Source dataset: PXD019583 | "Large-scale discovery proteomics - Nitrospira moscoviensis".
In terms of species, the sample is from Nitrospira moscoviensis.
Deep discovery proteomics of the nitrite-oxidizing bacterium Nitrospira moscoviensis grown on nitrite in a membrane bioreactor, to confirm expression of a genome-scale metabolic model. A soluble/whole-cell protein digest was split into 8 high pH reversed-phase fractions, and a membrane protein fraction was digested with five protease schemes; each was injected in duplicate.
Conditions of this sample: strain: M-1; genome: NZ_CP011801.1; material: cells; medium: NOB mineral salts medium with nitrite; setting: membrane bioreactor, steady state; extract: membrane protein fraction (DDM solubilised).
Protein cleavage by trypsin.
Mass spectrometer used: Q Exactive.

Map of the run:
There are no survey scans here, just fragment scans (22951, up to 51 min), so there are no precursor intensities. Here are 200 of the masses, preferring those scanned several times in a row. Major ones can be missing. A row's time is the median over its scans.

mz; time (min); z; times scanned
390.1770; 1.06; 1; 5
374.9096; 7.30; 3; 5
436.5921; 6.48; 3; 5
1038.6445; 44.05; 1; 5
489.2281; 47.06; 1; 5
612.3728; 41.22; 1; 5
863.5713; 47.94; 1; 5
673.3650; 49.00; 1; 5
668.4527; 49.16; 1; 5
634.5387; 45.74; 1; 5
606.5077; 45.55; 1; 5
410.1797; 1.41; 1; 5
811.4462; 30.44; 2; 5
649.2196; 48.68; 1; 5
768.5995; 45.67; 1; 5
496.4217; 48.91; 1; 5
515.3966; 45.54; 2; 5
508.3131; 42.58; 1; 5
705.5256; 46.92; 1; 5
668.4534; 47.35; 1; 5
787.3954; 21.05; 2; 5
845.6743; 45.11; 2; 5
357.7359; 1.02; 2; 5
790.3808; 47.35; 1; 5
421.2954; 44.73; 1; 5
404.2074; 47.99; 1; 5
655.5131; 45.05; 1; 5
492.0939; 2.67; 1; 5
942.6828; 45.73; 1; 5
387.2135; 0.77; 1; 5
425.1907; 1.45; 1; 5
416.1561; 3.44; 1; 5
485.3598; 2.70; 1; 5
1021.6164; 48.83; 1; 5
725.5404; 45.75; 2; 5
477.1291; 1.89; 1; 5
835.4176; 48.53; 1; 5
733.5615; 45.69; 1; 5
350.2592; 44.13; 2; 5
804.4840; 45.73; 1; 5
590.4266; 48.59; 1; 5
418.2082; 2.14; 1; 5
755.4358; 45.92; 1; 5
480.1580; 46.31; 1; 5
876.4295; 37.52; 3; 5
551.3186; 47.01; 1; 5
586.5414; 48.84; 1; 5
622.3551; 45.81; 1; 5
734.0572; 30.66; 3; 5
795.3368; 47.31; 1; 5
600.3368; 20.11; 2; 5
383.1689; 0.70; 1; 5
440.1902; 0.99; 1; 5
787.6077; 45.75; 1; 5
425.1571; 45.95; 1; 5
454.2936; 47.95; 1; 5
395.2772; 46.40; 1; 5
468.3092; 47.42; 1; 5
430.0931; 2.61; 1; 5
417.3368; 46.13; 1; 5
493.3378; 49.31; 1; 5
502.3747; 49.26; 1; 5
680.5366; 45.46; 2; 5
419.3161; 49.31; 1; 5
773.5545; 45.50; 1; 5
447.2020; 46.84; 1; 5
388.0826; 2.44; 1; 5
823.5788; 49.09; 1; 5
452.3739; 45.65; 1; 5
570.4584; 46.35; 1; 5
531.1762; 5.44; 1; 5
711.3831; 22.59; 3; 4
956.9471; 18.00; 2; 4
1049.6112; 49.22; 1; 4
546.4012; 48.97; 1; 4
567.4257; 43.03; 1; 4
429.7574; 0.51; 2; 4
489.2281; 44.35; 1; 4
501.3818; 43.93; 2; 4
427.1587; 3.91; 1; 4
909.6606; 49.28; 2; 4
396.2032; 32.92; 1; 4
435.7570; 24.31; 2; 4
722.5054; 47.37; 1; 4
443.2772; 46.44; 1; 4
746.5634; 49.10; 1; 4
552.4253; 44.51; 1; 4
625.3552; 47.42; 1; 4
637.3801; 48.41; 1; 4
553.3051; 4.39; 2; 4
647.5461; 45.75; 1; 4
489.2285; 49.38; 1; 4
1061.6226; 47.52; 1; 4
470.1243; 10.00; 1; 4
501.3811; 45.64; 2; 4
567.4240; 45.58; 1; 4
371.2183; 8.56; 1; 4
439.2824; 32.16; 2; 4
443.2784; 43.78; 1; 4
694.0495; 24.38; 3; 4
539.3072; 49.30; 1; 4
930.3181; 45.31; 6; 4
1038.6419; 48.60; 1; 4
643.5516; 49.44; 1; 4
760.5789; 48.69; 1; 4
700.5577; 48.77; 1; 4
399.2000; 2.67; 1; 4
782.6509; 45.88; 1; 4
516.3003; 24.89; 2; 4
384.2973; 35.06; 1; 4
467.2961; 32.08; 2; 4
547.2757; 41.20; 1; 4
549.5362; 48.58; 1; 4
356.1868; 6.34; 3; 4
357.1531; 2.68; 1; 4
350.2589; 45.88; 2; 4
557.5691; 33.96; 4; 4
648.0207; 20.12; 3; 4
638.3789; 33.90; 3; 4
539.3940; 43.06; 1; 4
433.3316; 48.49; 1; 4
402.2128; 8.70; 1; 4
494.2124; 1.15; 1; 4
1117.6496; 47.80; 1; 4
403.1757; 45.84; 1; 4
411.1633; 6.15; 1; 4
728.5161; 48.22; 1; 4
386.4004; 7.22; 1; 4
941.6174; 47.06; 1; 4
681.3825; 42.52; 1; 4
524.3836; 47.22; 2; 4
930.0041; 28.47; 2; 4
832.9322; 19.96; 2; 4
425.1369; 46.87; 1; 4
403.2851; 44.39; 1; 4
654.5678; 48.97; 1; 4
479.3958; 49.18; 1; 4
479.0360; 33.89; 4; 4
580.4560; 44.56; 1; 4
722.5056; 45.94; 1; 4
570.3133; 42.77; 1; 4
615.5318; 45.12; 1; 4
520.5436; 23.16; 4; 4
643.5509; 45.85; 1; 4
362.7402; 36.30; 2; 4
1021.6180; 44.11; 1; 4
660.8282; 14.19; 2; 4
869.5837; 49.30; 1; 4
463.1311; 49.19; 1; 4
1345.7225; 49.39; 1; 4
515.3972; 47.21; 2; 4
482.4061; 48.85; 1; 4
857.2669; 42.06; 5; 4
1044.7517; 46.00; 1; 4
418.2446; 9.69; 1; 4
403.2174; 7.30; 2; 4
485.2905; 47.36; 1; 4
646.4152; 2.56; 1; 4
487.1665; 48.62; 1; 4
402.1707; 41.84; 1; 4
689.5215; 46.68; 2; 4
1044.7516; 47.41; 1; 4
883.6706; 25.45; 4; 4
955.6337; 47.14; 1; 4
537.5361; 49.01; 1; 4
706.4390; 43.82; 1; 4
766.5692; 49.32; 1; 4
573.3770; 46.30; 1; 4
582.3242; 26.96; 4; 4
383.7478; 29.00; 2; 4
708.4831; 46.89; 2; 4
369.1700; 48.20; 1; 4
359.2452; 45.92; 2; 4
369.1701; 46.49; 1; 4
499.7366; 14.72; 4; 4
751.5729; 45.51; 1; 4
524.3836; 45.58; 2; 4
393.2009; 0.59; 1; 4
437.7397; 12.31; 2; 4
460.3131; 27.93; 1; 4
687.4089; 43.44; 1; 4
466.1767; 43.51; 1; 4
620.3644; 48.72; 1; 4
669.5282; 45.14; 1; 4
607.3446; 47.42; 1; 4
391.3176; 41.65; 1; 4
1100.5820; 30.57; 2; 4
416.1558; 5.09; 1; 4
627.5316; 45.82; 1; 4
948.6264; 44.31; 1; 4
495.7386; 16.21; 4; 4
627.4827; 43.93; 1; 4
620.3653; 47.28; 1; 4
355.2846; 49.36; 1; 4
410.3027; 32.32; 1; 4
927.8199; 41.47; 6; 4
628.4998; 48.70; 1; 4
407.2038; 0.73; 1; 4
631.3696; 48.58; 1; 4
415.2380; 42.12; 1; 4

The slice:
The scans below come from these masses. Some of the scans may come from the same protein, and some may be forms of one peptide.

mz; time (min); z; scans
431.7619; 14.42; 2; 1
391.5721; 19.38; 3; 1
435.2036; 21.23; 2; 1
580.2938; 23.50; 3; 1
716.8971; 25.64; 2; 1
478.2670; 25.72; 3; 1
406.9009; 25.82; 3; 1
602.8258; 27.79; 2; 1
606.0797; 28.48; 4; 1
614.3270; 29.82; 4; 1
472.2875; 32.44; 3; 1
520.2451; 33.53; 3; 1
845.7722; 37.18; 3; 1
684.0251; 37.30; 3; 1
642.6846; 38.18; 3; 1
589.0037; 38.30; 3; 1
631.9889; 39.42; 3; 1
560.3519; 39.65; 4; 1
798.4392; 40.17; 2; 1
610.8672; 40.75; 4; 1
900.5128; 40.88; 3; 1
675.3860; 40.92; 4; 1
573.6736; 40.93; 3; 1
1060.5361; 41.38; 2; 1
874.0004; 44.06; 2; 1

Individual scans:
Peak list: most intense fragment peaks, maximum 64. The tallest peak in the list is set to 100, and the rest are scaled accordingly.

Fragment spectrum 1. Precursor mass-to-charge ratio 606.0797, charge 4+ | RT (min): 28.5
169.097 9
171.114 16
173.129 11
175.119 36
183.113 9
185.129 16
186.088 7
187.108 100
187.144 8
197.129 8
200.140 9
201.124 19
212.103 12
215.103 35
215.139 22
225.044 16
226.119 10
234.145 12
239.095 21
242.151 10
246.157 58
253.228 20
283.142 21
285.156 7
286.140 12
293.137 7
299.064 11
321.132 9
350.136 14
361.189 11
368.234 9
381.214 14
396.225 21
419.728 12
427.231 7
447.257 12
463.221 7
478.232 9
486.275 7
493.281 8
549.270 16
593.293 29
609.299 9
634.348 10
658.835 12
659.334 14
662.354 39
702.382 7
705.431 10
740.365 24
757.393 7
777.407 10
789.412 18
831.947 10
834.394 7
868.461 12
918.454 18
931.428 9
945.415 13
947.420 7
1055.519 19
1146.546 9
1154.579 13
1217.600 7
Top candidate: KAYDALPPGGALIVHESLIDDAR
Est. probability: 99%
From: Tetracenomycin polyketide synthesis 8-O-methyl transferase TcmO (tcmO, A0A0K2GC41)
Matched peaks: 175.119 (y1), 246.157 (y2), 361.189 (y3), 702.382 (y6), 789.412 (y7), 918.454 (y8), 1055.519 (y9), 1154.579 (y10), 831.947 (y16 2+), 200.140 (b2), 478.232 (b4), 549.270 (b5), 662.354 (b6), 634.348 (b13 2+), 183.113 (b2-NH3), 419.728 (b8-H2O 2+), 186.088 (int. GGA), 212.103 (int. PGG), 242.151 (int. GAL), 283.142 (int. PGGA), 350.136 (int. AYD), 396.225 (int. PGGAL), 463.221 (int. YDAL), 493.281 (int. PPGGAL)

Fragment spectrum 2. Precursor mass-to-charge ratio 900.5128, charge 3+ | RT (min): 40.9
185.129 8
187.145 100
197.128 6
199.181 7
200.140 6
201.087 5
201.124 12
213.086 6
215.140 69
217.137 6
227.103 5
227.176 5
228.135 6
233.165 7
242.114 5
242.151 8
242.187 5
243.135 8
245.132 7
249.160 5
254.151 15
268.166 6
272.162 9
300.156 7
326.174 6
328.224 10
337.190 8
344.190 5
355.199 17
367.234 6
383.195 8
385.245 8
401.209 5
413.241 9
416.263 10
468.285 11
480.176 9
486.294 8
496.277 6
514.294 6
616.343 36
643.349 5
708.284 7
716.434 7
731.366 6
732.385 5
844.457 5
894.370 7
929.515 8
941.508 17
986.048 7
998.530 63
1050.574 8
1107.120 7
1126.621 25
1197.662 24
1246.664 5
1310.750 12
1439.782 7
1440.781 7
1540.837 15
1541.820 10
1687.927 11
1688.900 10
Top candidate: TLLSAIELGLFTELAKGPLDAEQLR via the M+1 peak
Est. probability: 99%
From: Tetracenomycin polyketide synthesis 8-O-methyl transferase TcmO (tcmO, A0A0K2GC41)
Matched peaks: 416.263 (y3), 616.343 (y5), 731.366 (y6), 844.457 (y7), 941.508 (y8), 998.530 (y9), 1126.621 (y10), 1197.662 (y11), 1310.750 (y12), 1439.782 (y13), 1540.837 (y14), 929.515 (y17 2+), 986.048 (y18 2+), 1050.574 (y19 2+), 1107.120 (y20 2+), 215.140 (b2), 328.224 (b3), 486.294 (b5), 197.128 (b2-H2O), 468.285 (b5-H2O), 187.145 (a2), 185.129 (int. AI), 199.181 (int. LL-CO), 200.140 (int. AK), 201.087 (int. AE), 201.124 (int. LS), 227.176 (int. LL), 242.151 (int. QL), 243.135 (int. IE), 254.151 (int. LSA-H2O), 268.166 (int. GPL), 272.162 (int. LSA), 300.156 (int. ELG), 326.174 (int. PLD), 383.195 (int. GPLD), 385.245 (int. LLSA), 413.241 (int. IELG), 1440.781 (y13 isotope)

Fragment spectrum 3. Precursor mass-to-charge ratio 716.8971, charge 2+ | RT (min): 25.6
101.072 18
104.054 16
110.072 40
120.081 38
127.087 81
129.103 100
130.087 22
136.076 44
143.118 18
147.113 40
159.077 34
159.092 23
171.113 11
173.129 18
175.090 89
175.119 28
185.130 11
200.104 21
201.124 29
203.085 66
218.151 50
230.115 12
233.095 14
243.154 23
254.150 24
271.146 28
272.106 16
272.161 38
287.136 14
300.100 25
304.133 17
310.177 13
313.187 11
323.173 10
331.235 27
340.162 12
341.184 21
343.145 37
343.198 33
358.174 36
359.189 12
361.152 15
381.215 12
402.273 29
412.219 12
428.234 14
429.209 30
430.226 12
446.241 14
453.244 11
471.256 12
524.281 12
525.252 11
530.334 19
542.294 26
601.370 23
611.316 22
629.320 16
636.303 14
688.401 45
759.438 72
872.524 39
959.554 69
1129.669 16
Top candidate: AMTGLSLASAQAIAK
Est. probability: 99%
From: Tetracenomycin polyketide synthesis 8-O-methyl transferase TcmO (tcmO, A0A0K2GC41)
Matched peaks: 147.113 (y1), 218.151 (y2), 331.235 (y3), 402.273 (y4), 530.334 (y5), 601.370 (y6), 688.401 (y7), 759.438 (y8), 872.524 (y9), 959.554 (y10), 1129.669 (y12), 203.085 (b2), 304.133 (b3), 361.152 (b4), 129.103 (y1-H2O), 130.087 (y1-NH3), 201.124 (y2-NH3), 343.145 (b4-H2O), 175.090 (a2), 143.118 (int. GL-CO), 159.077 (int. TG), 171.113 (int. GL), 185.130 (int. LA), 200.104 (int. AQ), 230.115 (int. ASA), 233.095 (int. MT), 254.150 (int. TGL-H2O), 272.161 (int. TGL), 287.136 (int. SAQ), 313.187 (int. QAI), 343.198 (int. LASA), 358.174 (int. ASAQ), 101.072 (imm. Q), 104.054 (imm. M)

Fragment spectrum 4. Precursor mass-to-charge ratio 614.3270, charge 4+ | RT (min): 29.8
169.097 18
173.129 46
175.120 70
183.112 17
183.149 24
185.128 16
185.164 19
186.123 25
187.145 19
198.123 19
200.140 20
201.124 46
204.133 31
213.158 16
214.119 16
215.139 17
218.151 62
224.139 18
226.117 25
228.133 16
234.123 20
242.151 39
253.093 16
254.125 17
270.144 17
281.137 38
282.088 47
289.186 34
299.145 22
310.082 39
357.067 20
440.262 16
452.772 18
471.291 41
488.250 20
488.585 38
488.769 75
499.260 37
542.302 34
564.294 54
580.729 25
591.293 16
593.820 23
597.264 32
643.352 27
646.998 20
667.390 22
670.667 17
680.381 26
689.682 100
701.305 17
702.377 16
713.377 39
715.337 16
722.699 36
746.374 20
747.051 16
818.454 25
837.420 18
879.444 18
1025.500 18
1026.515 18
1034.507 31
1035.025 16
Top candidate: unassigned

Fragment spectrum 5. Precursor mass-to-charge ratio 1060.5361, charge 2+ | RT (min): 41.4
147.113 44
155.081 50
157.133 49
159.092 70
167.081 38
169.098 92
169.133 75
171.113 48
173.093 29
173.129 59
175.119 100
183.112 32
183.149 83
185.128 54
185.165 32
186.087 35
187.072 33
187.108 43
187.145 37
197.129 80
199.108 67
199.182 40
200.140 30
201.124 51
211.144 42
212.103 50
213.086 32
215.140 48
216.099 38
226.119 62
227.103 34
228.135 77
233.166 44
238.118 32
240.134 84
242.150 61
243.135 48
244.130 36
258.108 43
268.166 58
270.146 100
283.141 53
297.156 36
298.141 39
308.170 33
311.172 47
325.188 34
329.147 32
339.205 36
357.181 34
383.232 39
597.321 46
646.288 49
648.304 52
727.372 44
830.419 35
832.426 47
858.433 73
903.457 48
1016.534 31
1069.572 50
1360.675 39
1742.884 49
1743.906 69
Top candidate: none found

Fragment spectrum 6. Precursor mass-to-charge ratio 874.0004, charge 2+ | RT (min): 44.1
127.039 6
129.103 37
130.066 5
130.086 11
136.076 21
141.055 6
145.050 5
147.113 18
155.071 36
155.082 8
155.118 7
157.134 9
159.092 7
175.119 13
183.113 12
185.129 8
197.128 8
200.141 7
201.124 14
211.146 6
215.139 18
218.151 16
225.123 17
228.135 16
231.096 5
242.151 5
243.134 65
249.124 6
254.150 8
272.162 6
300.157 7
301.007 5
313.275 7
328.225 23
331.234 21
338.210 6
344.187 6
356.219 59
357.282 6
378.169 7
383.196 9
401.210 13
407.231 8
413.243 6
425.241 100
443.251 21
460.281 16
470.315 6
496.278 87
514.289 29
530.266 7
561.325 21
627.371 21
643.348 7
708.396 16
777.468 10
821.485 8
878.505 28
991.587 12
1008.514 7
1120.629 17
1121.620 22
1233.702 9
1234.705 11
Top candidate: (+27.99)-TLLSAIELGLFTELAK
Est. probability: 90%
From: Tetracenomycin polyketide synthesis 8-O-methyl transferase TcmO (tcmO, A0A0K2GC41)
Matched peaks: 147.113 (y1), 218.151 (y2), 331.234 (y3), 460.281 (y4), 561.325 (y5), 708.396 (y6), 821.485 (y7), 878.505 (y8), 991.587 (y9), 1120.629 (y10), 1233.702 (y11), 243.134 (b2), 356.219 (b3), 443.251 (b4), 514.289 (b5), 627.371 (b6), 129.103 (y1-H2O), 130.086 (y1-NH3), 200.141 (y2-H2O), 201.124 (y2-NH3), 225.123 (b2-H2O), 338.210 (b3-H2O), 425.241 (b4-H2O), 496.278 (b5-H2O), 215.139 (a2), 328.225 (a3), 157.134 (int. AI-CO), 185.129 (int. AI), 231.096 (int. TE), 249.124 (int. FT), 254.150 (int. LSA-H2O), 272.162 (int. LSA), 300.157 (int. ELG), 378.169 (int. FTE), 413.243 (int. IELG), 1234.705 (y11 isotope)

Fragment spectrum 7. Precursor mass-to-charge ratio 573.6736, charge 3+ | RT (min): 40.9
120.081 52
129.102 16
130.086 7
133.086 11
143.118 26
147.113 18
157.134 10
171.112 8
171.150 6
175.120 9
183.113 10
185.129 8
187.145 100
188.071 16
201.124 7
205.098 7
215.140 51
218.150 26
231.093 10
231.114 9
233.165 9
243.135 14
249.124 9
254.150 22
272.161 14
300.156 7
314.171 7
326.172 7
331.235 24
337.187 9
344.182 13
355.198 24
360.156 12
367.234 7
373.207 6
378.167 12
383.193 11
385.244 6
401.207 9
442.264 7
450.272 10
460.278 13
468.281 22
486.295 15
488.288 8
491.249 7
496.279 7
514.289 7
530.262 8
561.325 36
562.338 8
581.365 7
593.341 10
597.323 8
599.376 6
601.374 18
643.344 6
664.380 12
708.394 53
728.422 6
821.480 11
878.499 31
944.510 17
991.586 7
Compared with scan 6, the neutral mass is about 27.99 Da lighter. The peaks in common include scan 6's y2, y3, y4, y5, y6, y7, y8 and y9. Shifted by that mass: scan 6's b5 to 486.295, b6 to 599.376.
Top candidate: TLLSAIELGLFTELAK
Est. probability: 99%
From: Tetracenomycin polyketide synthesis 8-O-methyl transferase TcmO (tcmO, A0A0K2GC41)
Matched peaks: 147.113 (y1), 218.150 (y2), 331.235 (y3), 460.278 (y4), 561.325 (y5), 708.394 (y6), 821.480 (y7), 878.499 (y8), 991.586 (y9), 215.140 (b2), 486.295 (b5), 599.376 (b6), 728.422 (b7), 129.102 (y1-H2O), 130.086 (y1-NH3), 201.124 (y2-NH3), 442.264 (y4-H2O), 272.161 (y5-H2O 2+), 468.281 (b5-H2O), 581.365 (b6-H2O), 187.145 (a2), 143.118 (int. LG-CO), 157.134 (int. AI-CO), 171.112 (int. LG), 185.129 (int. AI), 231.114 (int. FT-H2O), 243.135 (int. IE), 249.124 (int. FT), 300.156 (int. ELG), 314.171 (int. AIE), 326.172 (int. TEL-H2O), 344.182 (int. TEL), 360.156 (int. FTE-H2O), 378.167 (int. FTE), 385.244 (int. LLSA), 401.207 (int. SAIE), 491.249 (int. LFTE), 120.081 (imm. F)

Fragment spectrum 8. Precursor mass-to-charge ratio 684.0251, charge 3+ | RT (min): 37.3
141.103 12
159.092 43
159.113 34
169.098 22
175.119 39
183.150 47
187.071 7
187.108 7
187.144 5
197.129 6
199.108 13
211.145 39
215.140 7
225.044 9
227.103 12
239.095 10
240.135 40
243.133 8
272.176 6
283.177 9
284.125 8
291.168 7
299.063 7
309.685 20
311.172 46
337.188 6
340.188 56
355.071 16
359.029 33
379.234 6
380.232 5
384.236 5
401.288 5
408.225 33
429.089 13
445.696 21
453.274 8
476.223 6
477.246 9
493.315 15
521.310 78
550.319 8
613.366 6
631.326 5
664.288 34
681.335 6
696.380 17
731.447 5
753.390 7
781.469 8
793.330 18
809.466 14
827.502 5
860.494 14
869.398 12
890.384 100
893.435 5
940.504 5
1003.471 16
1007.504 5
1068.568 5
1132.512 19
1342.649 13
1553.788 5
Top candidate: RLNPSQIMQLGMGFWGSK
Est. probability: 90%
From: Tetracenomycin polyketide synthesis 8-O-methyl transferase TcmO (tcmO, A0A0K2GC41)
Matched peaks: 291.168 (y3), 477.246 (y4), 681.335 (y6), 869.398 (y8), 384.236 (b3), 696.380 (b6), 809.466 (b7), 940.504 (b8), 1068.568 (b9), 781.469 (a7), 159.092 (imm. W)
Probable second peptide in the scan: SVPAAAPIPIELPEGMWDR (3+, m/z 683.69): 175.119 (y1), 187.108 (b2), 476.223 (y3), 664.288 (y5), 793.330 (y6), 890.384 (y7), 1003.471 (y8), 1132.512 (y9), 1342.649 (y11)

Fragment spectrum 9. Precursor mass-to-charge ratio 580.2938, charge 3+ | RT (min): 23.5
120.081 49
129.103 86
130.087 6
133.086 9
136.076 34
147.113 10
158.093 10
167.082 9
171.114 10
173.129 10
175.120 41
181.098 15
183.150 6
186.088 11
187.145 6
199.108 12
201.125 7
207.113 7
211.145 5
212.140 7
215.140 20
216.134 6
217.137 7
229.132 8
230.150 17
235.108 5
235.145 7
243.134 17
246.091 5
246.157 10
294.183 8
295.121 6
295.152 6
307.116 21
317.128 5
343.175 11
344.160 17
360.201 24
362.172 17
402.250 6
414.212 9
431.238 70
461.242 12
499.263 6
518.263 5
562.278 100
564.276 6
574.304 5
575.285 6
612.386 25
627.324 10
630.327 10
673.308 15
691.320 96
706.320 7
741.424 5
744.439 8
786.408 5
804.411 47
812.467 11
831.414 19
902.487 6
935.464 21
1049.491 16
Top candidate: TKPTYVGGMLEMANAR
Est. probability: 98%
From: Tetracenomycin polyketide synthesis 8-O-methyl transferase TcmO (tcmO, A0A0K2GC41)
Matched peaks: 175.120 (y1), 246.157 (y2), 360.201 (y3), 431.238 (y4), 562.278 (y5), 691.320 (y6), 1049.491 (y10), 230.150 (b2), 935.464 (b9), 158.093 (y1-NH3), 229.132 (y2-NH3), 343.175 (y3-NH3), 414.212 (y4-NH3), 673.308 (y6-H2O), 212.140 (b2-H2O), 171.114 (int. PT-CO), 181.098 (int. PT-H2O), 186.088 (int. AN), 199.108 (int. PT), 215.140 (int. LE-CO), 243.134 (int. LE), 246.091 (int. GGM), 317.128 (int. MAN), 344.160 (int. PTY-H2O), 362.172 (int. PTY), 461.242 (int. PTYV), 518.263 (int. PTYVG), 575.285 (int. PTYVGG), 136.076 (imm. Y)

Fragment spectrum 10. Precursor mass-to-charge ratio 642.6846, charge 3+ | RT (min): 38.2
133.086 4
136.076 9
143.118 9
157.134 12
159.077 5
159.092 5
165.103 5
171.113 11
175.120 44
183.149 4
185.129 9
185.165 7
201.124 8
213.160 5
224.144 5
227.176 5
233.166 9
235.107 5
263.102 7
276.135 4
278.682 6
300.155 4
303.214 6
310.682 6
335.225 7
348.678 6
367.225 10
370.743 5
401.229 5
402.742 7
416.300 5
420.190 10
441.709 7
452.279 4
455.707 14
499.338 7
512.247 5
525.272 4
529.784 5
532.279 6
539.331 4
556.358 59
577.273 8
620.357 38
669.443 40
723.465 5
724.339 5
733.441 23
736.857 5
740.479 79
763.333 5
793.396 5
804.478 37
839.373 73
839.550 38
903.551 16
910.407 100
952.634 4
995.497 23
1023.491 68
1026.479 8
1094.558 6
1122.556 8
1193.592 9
Top candidate: SARDFFDALVALGM(+15.99)LKR
Est. probability: 99%
From: Tetracenomycin polyketide synthesis 8-O-methyl transferase TcmO (tcmO, A0A0K2GC41)
Matched peaks: 175.120 (y1), 303.214 (y2), 416.300 (y3), 620.357 (y5), 310.682 (y5 2+), 733.441 (y6), 367.225 (y6 2+), 804.478 (y7), 402.742 (y7 2+), 903.551 (y8), 452.279 (y8 2+), 159.077 (b2), 577.273 (b5), 724.339 (b6), 839.373 (b7), 420.190 (b7 2+), 910.407 (b8), 455.707 (b8 2+), 1023.491 (b9), 512.247 (b9 2+), 1122.556 (b10), 1193.592 (b11), 499.338 (y4-CH4SO), 556.358 (y5-CH4SO), 278.682 (y5-CH4SO 2+), 669.443 (y6-CH4SO), 335.225 (y6-CH4SO 2+), 740.479 (y7-CH4SO), 370.743 (y7-CH4SO 2+), 839.550 (y8-CH4SO), 952.634 (y9-CH4SO), 995.497 (a9), 1094.558 (a10), 143.118 (int. VA-CO), 157.134 (int. AL-CO), 171.113 (int. VA), 185.129 (int. AL), 185.165 (int. LV-CO), 213.160 (int. LV), 235.107 (int. DF-CO), 263.102 (int. DF), 300.155 (int. DAL)

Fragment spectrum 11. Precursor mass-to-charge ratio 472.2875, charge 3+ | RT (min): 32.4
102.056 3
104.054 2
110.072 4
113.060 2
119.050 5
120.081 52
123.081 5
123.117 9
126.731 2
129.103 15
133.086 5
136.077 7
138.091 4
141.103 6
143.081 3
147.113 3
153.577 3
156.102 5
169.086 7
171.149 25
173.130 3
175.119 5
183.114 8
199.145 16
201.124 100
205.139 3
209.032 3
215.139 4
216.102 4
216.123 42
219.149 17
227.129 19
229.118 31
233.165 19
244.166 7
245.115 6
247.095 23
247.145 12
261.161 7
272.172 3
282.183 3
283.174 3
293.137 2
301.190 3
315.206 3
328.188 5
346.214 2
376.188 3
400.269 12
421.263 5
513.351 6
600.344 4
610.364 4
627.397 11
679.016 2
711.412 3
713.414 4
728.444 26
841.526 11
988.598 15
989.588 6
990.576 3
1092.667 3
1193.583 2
Top candidate: DLVVFLTNLPRK
Est. probability: 99%
From: CBS domain-containing protein (NITMOv2_1775, A0A0K2GB69)
Matched peaks: 147.113 (y1), 400.269 (y3), 513.351 (y4), 627.397 (y5), 728.444 (y6), 841.526 (y7), 421.263 (y7 2+), 988.598 (y8), 229.118 (b2), 328.188 (b3), 129.103 (y1-H2O), 610.364 (y5-NH3), 711.412 (y6-NH3), 201.124 (a2), 171.149 (int. VV-CO), 199.145 (int. VV), 215.139 (int. LT), 219.149 (int. VF-CO), 233.165 (int. FL-CO), 247.145 (int. VF), 261.161 (int. FL), 346.214 (int. VVF), 120.081 (imm. F)

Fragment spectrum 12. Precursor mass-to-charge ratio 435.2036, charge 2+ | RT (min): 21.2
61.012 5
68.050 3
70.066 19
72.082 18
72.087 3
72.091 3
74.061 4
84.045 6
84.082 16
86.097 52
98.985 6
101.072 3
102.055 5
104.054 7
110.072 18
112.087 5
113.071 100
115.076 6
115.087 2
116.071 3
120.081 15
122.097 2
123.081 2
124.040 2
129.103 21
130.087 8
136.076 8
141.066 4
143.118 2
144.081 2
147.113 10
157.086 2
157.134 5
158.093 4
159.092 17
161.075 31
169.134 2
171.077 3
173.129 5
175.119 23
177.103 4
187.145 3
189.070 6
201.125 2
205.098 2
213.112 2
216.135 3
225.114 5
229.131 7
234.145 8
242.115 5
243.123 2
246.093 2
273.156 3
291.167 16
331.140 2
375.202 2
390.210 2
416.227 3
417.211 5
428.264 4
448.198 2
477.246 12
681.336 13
Compared with scan 8, this peptide measures about 1180.66 Da lighter. The peaks in common include scan 8's y3, y4 and y6.
Top candidate: GMGFWGSK
Est. probability: 99%
From: Tetracenomycin polyketide synthesis 8-O-methyl transferase TcmO (tcmO, A0A0K2GC41)
Matched peaks: 147.113 (y1), 234.145 (y2), 291.167 (y3), 477.246 (y4), 681.336 (y6), 189.070 (b2), 246.093 (b3), 129.103 (y1-H2O), 130.087 (y1-NH3), 216.135 (y2-H2O), 273.156 (y3-H2O), 161.075 (a2), 331.140 (int. WGS), 448.198 (int. GFWG), 84.082 (imm. K-NH3), 104.054 (imm. M), 120.081 (imm. F), 159.092 (imm. W)

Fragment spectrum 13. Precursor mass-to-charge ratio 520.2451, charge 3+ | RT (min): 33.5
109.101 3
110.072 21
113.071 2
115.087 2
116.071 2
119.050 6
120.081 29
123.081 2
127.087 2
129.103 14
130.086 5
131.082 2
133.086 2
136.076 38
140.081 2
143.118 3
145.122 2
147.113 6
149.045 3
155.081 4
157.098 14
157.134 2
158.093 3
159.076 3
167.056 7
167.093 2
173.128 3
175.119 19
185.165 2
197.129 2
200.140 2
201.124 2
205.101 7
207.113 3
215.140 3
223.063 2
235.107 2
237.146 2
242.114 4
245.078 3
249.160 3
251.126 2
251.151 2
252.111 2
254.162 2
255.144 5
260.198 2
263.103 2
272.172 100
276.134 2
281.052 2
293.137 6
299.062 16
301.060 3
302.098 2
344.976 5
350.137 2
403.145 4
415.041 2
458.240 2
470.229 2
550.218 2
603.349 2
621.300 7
Top candidate: TGEDFFGALYADPR
Est. probability: 99%
From: Tetracenomycin polyketide synthesis 8-O-methyl transferase TcmO (tcmO, A0A0K2GC41)
Matched peaks: 175.119 (y1), 272.172 (y2), 458.240 (y4), 621.300 (y5), 159.076 (b2), 403.145 (b4), 550.218 (b5), 158.093 (y1-NH3), 254.162 (y2-H2O), 255.144 (y2-NH3), 131.082 (a2), 207.113 (int. YA-CO), 235.107 (int. YA), 245.078 (int. ED), 263.103 (int. DF), 276.134 (int. FGA), 302.098 (int. GED), 350.137 (int. YAD), 120.081 (imm. F), 136.076 (imm. Y)

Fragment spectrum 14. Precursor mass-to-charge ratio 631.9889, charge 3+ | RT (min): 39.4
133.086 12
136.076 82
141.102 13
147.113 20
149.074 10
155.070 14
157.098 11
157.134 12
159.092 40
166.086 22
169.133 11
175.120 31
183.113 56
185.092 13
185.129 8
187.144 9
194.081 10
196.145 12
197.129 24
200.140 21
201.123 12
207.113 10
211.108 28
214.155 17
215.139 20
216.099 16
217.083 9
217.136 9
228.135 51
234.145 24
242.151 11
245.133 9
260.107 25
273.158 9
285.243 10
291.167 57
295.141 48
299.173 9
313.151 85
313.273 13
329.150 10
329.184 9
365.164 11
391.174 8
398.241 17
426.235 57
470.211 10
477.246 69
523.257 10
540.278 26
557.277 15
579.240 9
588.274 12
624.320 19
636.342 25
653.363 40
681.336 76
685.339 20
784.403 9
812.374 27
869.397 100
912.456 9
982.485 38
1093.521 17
Compared with scan 8, this peptide measures about 156.11 Da lighter. The peaks in common include that scan's y3, y4, y6 and y8. Moved by the same mass: scan 8's b3 to 228.135 (b2 here), b6 to 540.278 (b5 here), b7 to 653.363 (b6 here), b8 to 784.403 (b7 here), b9 to 912.456 (b8 here).
Top candidate: LNPSQIMQLGMGFWGSK
Est. probability: 90%
From: Tetracenomycin polyketide synthesis 8-O-methyl transferase TcmO (tcmO, A0A0K2GC41)
Matched peaks: 147.113 (y1), 234.145 (y2), 291.167 (y3), 477.246 (y4), 624.320 (y5), 681.336 (y6), 812.374 (y7), 869.397 (y8), 982.485 (y9), 228.135 (b2), 540.278 (b5), 653.363 (b6), 784.403 (b7), 912.456 (b8), 273.158 (y3-H2O), 1093.521 (y10-NH3), 211.108 (b2-NH3), 523.257 (b5-NH3), 636.342 (b6-NH3), 200.140 (a2), 157.098 (int. PS-CO), 185.092 (int. PS), 214.155 (int. QI-CO), 216.099 (int. SQ), 217.136 (int. IM-CO), 242.151 (int. QI), 245.133 (int. IM), 260.107 (int. MQ), 295.141 (int. PSQ-H2O), 299.173 (int. QLG), 313.151 (int. PSQ), 329.184 (int. SQI), 391.174 (int. GFW), 426.235 (int. PSQI), 557.277 (int. PSQIM), 685.339 (int. PSQIMQ), 159.092 (imm. W)

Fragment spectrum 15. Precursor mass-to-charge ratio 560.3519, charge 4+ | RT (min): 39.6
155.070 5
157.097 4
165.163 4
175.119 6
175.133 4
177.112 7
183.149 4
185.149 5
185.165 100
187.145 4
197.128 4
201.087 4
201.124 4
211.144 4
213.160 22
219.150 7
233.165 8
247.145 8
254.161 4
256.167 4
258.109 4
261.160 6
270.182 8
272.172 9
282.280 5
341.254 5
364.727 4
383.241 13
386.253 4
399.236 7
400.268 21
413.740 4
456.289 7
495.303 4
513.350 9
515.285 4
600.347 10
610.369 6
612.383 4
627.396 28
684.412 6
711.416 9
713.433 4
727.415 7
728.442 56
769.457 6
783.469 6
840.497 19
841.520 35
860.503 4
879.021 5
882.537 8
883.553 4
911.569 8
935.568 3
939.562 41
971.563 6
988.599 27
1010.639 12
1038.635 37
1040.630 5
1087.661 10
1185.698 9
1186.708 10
Against scan 11, the neutral mass is about 823.54 Da heavier. Recurring here: that scan's y3, y4, y5, y6, y7 and y8.
Top candidate: LVGVISVRDLVVFLTNLPRK
Est. probability: 98%
From: CBS domain-containing protein (NITMOv2_1775, A0A0K2GB69)
Matched peaks: 400.268 (y3), 513.350 (y4), 627.396 (y5), 728.442 (y6), 364.727 (y6 2+), 841.520 (y7), 988.599 (y8), 1087.661 (y9), 879.021 (y15 2+), 935.568 (y16 2+), 213.160 (b2), 270.182 (b3), 939.562 (b9), 383.241 (y3-NH3), 610.369 (y5-NH3), 711.416 (y6-NH3), 971.563 (y8-NH3), 185.165 (a2), 911.569 (a9), 157.097 (int. VG), 183.149 (int. LP-CO), 201.124 (int. IS), 211.144 (int. LP), 219.150 (int. VF-CO), 233.165 (int. FL-CO), 247.145 (int. VF), 254.161 (int. PR), 256.167 (int. VGV), 261.160 (int. FL)

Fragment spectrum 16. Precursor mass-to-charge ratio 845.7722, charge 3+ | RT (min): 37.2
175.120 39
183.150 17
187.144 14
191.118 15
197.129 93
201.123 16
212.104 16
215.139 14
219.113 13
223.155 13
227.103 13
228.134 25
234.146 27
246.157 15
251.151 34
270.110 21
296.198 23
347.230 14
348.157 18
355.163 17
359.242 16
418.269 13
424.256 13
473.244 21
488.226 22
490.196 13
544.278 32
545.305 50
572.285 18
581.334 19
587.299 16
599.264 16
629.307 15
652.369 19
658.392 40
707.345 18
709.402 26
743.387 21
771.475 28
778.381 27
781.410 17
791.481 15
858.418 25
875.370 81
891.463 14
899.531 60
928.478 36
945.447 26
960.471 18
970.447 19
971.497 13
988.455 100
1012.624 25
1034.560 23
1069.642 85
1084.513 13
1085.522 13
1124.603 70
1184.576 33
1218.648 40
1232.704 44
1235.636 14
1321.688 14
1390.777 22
Top candidate: HLTGYGMDLPVVQPVFEAYAISK
Est. probability: 99%
From: Tetracenomycin polyketide synthesis 8-O-methyl transferase TcmO (tcmO, A0A0K2GC41)
Matched peaks: 234.146 (y2), 347.230 (y3), 418.269 (y4), 581.334 (y5), 652.369 (y6), 781.410 (y7), 928.478 (y8), 1124.603 (y10), 251.151 (b2), 572.285 (b5), 629.307 (b6), 875.370 (b8), 988.455 (b9), 1085.522 (b10), 1184.576 (b11), 201.123 (y4-NH3 2+), 1235.636 (y11-NH3), 970.447 (b9-H2O), 223.155 (a2), 960.471 (a9), 296.198 (int. PVV), 348.157 (int. FEA), 424.256 (int. PVVQ), 473.244 (int. PVFE), 544.278 (int. PVFEA), 707.345 (int. PVFEAY)

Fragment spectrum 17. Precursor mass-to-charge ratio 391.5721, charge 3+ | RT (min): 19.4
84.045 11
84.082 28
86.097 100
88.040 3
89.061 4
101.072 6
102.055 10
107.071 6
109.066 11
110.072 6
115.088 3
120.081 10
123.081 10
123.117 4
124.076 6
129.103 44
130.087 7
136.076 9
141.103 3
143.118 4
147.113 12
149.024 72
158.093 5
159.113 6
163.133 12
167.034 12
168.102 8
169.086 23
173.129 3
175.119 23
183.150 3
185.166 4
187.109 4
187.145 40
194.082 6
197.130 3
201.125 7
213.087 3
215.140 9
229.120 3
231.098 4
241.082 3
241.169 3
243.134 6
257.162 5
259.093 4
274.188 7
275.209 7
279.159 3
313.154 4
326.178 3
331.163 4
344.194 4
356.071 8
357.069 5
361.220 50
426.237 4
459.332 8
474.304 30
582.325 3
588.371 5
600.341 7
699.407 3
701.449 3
Top candidate: DSKLVGVISVR
Est. probability: 99%
From: CBS domain-containing protein (NITMOv2_1775, A0A0K2GB69)
Matched peaks: 175.119 (y1), 274.188 (y2), 361.220 (y3), 474.304 (y4), 331.163 (b3), 600.341 (b6), 699.407 (b7), 158.093 (y1-NH3), 257.162 (y2-NH3), 344.194 (y3-NH3), 313.154 (b3-H2O), 426.237 (b4-H2O), 582.325 (b6-H2O), 88.040 (a1), 84.082 (imm. K-NH3), 86.097 (imm. L/I)

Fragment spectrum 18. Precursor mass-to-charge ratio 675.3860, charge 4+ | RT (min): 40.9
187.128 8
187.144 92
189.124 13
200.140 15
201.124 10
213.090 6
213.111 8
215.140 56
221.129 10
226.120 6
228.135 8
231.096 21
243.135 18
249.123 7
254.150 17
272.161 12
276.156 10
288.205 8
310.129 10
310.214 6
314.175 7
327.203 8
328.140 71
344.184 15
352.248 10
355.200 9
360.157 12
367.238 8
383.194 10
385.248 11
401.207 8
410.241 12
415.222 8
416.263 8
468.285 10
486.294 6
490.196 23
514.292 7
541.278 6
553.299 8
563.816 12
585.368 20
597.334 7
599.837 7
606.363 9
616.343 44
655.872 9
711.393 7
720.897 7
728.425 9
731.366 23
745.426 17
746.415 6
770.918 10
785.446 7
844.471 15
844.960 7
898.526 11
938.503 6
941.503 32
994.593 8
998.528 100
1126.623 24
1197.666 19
Relative to scan 7, this peptide measures about 979.52 Da heavier. The peaks in common include that scan's b2, b5 and b7. Shifted by that mass: scan 7's y1 to 1126.623 (y10 here), y2 to 1197.666 (y11 here).
Top candidate: TLLSAIELGLFTELAKGPLDAEQLR
Est. probability: 99%
From: Tetracenomycin polyketide synthesis 8-O-methyl transferase TcmO (tcmO, A0A0K2GC41)
Matched peaks: 288.205 (y2), 416.263 (y3), 616.343 (y5), 731.366 (y6), 941.503 (y8), 998.528 (y9), 1126.623 (y10), 563.816 (y10 2+), 1197.666 (y11), 655.872 (y12 2+), 770.918 (y14 2+), 514.292 (y14 3+), 844.471 (y15 2+), 215.140 (b2), 486.294 (b5), 728.425 (b7), 898.526 (b9), 711.393 (y13-H2O 2+), 310.214 (b3-H2O), 468.285 (b5-H2O), 187.144 (a2), 200.140 (int. AK), 201.124 (int. LS), 213.090 (int. TE-H2O), 221.129 (int. FT-CO), 231.096 (int. TE), 243.135 (int. IE), 249.123 (int. FT), 254.150 (int. LSA-H2O), 272.161 (int. LSA), 344.184 (int. TEL), 383.194 (int. GPLD), 385.248 (int. LLSA), 401.207 (int. SAIE), 415.222 (int. TELA)

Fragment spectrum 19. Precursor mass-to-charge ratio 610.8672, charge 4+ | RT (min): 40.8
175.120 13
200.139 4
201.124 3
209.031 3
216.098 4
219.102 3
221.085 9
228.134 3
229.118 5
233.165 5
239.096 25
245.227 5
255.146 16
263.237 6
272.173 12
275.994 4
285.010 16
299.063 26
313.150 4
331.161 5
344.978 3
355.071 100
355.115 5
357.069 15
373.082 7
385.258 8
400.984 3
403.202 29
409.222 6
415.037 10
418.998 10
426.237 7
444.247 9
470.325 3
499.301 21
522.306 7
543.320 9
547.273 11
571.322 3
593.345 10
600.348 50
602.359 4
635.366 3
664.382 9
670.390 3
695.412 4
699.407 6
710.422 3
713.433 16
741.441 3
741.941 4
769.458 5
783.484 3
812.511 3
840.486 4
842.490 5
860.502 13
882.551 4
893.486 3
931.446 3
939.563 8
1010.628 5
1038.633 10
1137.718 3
Relative to scan 17, this peptide measures about 1267.75 Da heavier. Recurring here: that scan's b3, b7 and y1.
Top candidate: DSKLVGVISVRDLVVFLTNLPR
Est. probability: 99%
From: CBS domain-containing protein (NITMOv2_1775, A0A0K2GB69)
Matched peaks: 175.120 (y1), 272.173 (y2), 385.258 (y3), 499.301 (y4), 600.348 (y5), 713.433 (y6), 860.502 (y7), 331.161 (b3), 444.247 (b4), 543.320 (b5), 699.407 (b7), 635.366 (b12 2+), 741.441 (b14 2+), 255.146 (y2-NH3), 842.490 (y7-H2O), 313.150 (b3-H2O), 426.237 (b4-H2O), 741.941 (b14 2+ isotope)

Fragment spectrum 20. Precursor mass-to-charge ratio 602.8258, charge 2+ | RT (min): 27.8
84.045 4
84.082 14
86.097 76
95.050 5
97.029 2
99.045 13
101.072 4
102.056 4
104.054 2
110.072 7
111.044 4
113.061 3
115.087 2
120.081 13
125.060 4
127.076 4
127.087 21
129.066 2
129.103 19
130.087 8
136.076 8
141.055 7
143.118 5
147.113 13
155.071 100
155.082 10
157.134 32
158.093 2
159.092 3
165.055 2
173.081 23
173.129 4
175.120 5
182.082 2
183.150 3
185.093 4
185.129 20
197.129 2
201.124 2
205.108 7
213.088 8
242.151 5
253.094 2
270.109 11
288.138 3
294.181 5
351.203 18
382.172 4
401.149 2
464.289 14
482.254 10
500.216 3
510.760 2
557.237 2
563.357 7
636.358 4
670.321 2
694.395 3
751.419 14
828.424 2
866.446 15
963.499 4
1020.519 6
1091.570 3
Top candidate: LAGPDGMVIGFK
Est. probability: 99%
From: Tetracenomycin polyketide synthesis 8-O-methyl transferase TcmO (tcmO, A0A0K2GC41)
Matched peaks: 147.113 (y1), 294.181 (y2), 351.203 (y3), 464.289 (y4), 563.357 (y5), 694.395 (y6), 751.419 (y7), 866.446 (y8), 963.499 (y9), 482.254 (y9 2+), 1020.519 (y10), 510.760 (y10 2+), 185.129 (b2), 242.151 (b3), 129.103 (y1-H2O), 130.087 (y1-NH3), 157.134 (a2), 101.072 (int. AG-CO), 127.087 (int. GP-CO), 129.066 (int. AG), 155.082 (int. GP), 185.093 (int. PD-CO), 213.088 (int. PD), 270.109 (int. GPD), 288.138 (int. GMV), 401.149 (int. PDGM), 500.216 (int. PDGMV), 84.082 (imm. K-NH3), 86.097 (imm. L/I), 104.054 (imm. M), 120.081 (imm. F)

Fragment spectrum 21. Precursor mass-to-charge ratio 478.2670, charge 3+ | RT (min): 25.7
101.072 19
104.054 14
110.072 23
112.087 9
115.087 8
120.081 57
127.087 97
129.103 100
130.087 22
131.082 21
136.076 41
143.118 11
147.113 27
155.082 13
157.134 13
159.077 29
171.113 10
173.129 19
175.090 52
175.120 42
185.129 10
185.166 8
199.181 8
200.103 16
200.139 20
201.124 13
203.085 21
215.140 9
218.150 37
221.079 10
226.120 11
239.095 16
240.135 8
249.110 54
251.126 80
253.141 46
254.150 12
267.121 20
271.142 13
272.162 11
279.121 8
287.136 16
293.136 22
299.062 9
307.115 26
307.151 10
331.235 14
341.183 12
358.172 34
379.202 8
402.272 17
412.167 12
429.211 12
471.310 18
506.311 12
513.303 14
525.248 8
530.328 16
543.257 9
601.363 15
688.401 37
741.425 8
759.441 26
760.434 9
Same neutral mass as scan 3, at another charge and at about the same time. Shared peaks include that scan's y1, y2, y3, y4, y5, y6, y7 and y8.
Top candidate: AMTGLSLASAQAIAK
Est. probability: 99%
From: Tetracenomycin polyketide synthesis 8-O-methyl transferase TcmO (tcmO, A0A0K2GC41)
Matched peaks: 147.113 (y1), 218.150 (y2), 331.235 (y3), 402.272 (y4), 530.328 (y5), 601.363 (y6), 688.401 (y7), 759.441 (y8), 203.085 (b2), 129.103 (y1-H2O), 130.087 (y1-NH3), 200.139 (y2-H2O), 201.124 (y2-NH3), 513.303 (y5-NH3), 741.425 (y8-H2O), 543.257 (b6-H2O), 175.090 (a2), 254.150 (int. TGL-H2O), 271.142 (int. AQA), 272.162 (int. TGL), 287.136 (int. SAQ), 358.172 (int. ASAQ), 101.072 (imm. Q), 104.054 (imm. M)

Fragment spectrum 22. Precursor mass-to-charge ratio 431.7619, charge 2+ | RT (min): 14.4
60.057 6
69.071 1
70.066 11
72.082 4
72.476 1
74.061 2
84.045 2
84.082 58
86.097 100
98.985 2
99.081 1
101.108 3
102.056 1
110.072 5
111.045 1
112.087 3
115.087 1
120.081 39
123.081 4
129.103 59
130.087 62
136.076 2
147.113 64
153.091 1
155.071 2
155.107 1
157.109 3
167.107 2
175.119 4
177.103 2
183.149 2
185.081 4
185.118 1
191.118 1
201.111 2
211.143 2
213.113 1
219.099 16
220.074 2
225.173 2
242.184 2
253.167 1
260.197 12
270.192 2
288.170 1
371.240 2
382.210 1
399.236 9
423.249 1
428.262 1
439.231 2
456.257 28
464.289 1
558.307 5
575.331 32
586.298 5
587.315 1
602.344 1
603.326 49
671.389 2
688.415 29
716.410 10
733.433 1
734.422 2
Top candidate: RLEGFLK
Est. probability: 99%
From: Tetracenomycin polyketide synthesis 8-O-methyl transferase TcmO (tcmO, A0A0K2GC41)
Matched peaks: 147.113 (y1), 260.197 (y2), 464.289 (y4), 270.192 (b2), 399.236 (b3), 456.257 (b4), 603.326 (b5), 716.410 (b6), 129.103 (y1-H2O), 130.087 (y1-NH3), 242.184 (y2-H2O), 253.167 (b2-NH3), 382.210 (b3-NH3), 439.231 (b4-NH3), 586.298 (b5-NH3), 371.240 (a3), 428.262 (a4), 575.331 (a5), 688.415 (a6), 423.249 (precursor-NH3 2+), 84.045 (imm. E-H2O), 84.082 (imm. K-NH3), 86.097 (imm. L/I), 101.108 (imm. K), 102.056 (imm. E), 112.087 (imm. R-NH3), 120.081 (imm. F)

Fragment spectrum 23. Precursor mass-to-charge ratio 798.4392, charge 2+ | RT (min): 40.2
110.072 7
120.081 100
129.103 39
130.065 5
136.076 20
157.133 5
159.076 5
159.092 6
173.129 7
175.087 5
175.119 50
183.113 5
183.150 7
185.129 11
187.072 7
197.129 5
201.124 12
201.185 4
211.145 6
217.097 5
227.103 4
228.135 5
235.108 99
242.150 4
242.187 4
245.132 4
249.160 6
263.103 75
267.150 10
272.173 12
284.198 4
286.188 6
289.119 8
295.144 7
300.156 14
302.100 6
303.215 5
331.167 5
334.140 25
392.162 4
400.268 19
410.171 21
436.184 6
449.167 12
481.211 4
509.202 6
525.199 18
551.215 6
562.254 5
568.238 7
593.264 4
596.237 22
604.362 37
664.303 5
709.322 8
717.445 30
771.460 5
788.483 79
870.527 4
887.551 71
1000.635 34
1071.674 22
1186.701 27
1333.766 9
Top candidate: DFFDALVALGMLKR
Est. probability: 99%
From: Tetracenomycin polyketide synthesis 8-O-methyl transferase TcmO (tcmO, A0A0K2GC41)
Matched peaks: 175.119 (y1), 303.215 (y2), 604.362 (y5), 717.445 (y6), 788.483 (y7), 887.551 (y8), 1000.635 (y9), 1071.674 (y10), 1186.701 (y11), 1333.766 (y12), 263.103 (b2), 410.171 (b3), 525.199 (b4), 596.237 (b5), 709.322 (b6), 286.188 (y2-NH3), 771.460 (y7-NH3), 870.527 (y8-NH3), 392.162 (b3-H2O), 235.108 (a2), 568.238 (a5), 157.133 (int. AL-CO), 159.076 (int. DA-CO), 185.129 (int. AL), 187.072 (int. DA), 242.150 (int. ALG), 242.187 (int. LK), 245.132 (int. ML), 267.150 (int. FF-CO), 284.198 (int. ALV), 295.144 (int. FF), 300.156 (int. DAL), 334.140 (int. FDA), 481.211 (int. FFDA), 120.081 (imm. F)

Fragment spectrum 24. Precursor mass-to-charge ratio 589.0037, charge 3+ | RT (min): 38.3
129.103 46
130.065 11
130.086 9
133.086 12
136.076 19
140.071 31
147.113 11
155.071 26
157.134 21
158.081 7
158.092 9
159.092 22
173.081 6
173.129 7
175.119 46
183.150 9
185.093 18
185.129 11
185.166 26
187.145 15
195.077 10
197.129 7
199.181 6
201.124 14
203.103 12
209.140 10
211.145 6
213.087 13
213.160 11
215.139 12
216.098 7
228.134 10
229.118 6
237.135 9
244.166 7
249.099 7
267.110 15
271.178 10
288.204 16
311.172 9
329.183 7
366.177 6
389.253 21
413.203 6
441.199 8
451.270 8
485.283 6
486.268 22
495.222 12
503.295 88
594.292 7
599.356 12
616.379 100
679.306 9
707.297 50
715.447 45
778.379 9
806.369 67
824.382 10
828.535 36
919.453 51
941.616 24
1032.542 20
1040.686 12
Top candidate: ETDLEHVILVLNTIR
Est. probability: 99%
From: precorrin-2 dehydrogenase (NITMOv2_1745, A0A0K2GB39)
Matched peaks: 175.119 (y1), 288.204 (y2), 389.253 (y3), 503.295 (y4), 616.379 (y5), 715.447 (y6), 828.535 (y7), 941.616 (y8), 1040.686 (y9), 824.382 (b7), 158.092 (y1-NH3), 271.178 (y2-NH3), 485.283 (y4-H2O), 486.268 (y4-NH3), 599.356 (y5-NH3), 213.087 (b2-H2O), 441.199 (b4-H2O), 707.297 (b6-H2O), 806.369 (b7-H2O), 919.453 (b8-H2O), 1032.542 (b9-H2O), 203.103 (a2), 185.166 (int. VI-CO), 187.145 (int. TI-CO), 197.129 (int. TI-H2O), 201.124 (int. DL-CO), 209.140 (int. HV-CO), 213.160 (int. VI), 215.139 (int. TI), 216.098 (int. NT), 228.134 (int. LN), 229.118 (int. DL), 237.135 (int. HV), 249.099 (int. EH-H2O), 267.110 (int. EH), 311.172 (int. LNT-H2O), 329.183 (int. LNT), 366.177 (int. EHV), 495.222 (int. DLEH)

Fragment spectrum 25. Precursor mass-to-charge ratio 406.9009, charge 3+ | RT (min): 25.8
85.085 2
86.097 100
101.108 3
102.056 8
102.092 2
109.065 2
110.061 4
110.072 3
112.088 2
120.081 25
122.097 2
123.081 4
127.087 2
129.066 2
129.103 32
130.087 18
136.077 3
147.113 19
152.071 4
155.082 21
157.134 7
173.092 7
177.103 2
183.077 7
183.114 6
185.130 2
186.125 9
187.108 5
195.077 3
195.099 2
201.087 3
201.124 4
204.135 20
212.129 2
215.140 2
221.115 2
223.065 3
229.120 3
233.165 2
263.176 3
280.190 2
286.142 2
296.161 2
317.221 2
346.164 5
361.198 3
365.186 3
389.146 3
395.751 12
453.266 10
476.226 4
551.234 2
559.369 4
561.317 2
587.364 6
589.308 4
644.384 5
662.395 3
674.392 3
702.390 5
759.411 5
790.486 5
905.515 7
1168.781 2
Top candidate: EALDGFRLLGK
Est. probability: 99%
From: precorrin-2 dehydrogenase (NITMOv2_1745, A0A0K2GB39)
Matched peaks: 147.113 (y1), 204.135 (y2), 317.221 (y3), 790.486 (y7), 395.751 (y7 2+), 905.515 (y8), 453.266 (y8 2+), 201.087 (b2), 129.103 (y1-H2O), 130.087 (y1-NH3), 186.125 (y2-H2O), 187.108 (y2-NH3), 183.077 (b2-H2O), 296.161 (b3-H2O), 102.056 (a1), 173.092 (a2), 157.134 (int. AL-CO), 185.130 (int. AL), 201.124 (int. LD-CO), 229.120 (int. LD), 286.142 (int. LDG), 361.198 (int. GFR), 476.226 (int. DGFR), 86.097 (imm. L/I), 101.108 (imm. K), 112.088 (imm. R-NH3), 120.081 (imm. F)

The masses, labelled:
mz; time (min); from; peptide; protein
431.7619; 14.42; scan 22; RLEGFLK; tcmO
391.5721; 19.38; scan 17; DSKLVGVISVR; CBS domain-containing protein (A0A0K2GB69)
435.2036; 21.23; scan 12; GMGFWGSK; tcmO
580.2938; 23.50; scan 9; TKPTYVGGMLEMANAR; tcmO
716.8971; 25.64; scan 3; AMTGLSLASAQAIAK; tcmO
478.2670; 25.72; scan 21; AMTGLSLASAQAIAK; tcmO
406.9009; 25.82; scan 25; EALDGFRLLGK; precorrin-2 dehydrogenase (A0A0K2GB39)
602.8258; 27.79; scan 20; LAGPDGMVIGFK; tcmO
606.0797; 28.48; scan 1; KAYDALPPGGALIVHESLIDDAR; tcmO
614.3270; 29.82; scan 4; not assigned; -
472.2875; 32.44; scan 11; DLVVFLTNLPRK; CBS domain-containing protein (A0A0K2GB69)
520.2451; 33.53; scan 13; TGEDFFGALYADPR; tcmO
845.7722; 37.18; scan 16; HLTGYGMDLPVVQPVFEAYAISK; tcmO
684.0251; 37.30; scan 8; RLNPSQIMQLGMGFWGSK; tcmO
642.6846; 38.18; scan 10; SARDFFDALVALGM(+15.99)LKR; tcmO
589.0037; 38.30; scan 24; ETDLEHVILVLNTIR; precorrin-2 dehydrogenase (A0A0K2GB39)
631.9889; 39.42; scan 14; LNPSQIMQLGMGFWGSK; tcmO
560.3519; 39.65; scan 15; LVGVISVRDLVVFLTNLPRK; CBS domain-containing protein (A0A0K2GB69)
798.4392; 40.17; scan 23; DFFDALVALGMLKR; tcmO
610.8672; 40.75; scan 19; DSKLVGVISVRDLVVFLTNLPR; CBS domain-containing protein (A0A0K2GB69)
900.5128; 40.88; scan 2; TLLSAIELGLFTELAKGPLDAEQLR via the M+1 peak; tcmO
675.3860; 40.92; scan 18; TLLSAIELGLFTELAKGPLDAEQLR; tcmO
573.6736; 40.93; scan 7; TLLSAIELGLFTELAK; tcmO
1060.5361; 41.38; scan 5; not assigned; -
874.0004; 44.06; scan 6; (+27.99)-TLLSAIELGLFTELAK; tcmO

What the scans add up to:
- Scans 1, 2, 3, 6, 7, 8, 9, 10, 12, 13, 14, 16, 18, 20, 21, 22 and 23: 14 peptides of Tetracenomycin polyketide synthesis 8-O-methyl transferase TcmO (tcmO, A0A0K2GC41). These scans cover residues 5-47, 56-72, 90-105, 128-163, 193-215, 259-281 and 326-337 of its 337 residues.
- Scans 11, 15, 17 and 19: 4 peptides of CBS domain-containing protein (NITMOv2_1775, A0A0K2GB69). These scans cover residues 108-130 of its 130 residues.
- Scans 24 and 25: 2 peptides of precorrin-2 dehydrogenase (NITMOv2_1745, A0A0K2GB39). These scans cover residues 70-84 and 185-195 of its 217 residues.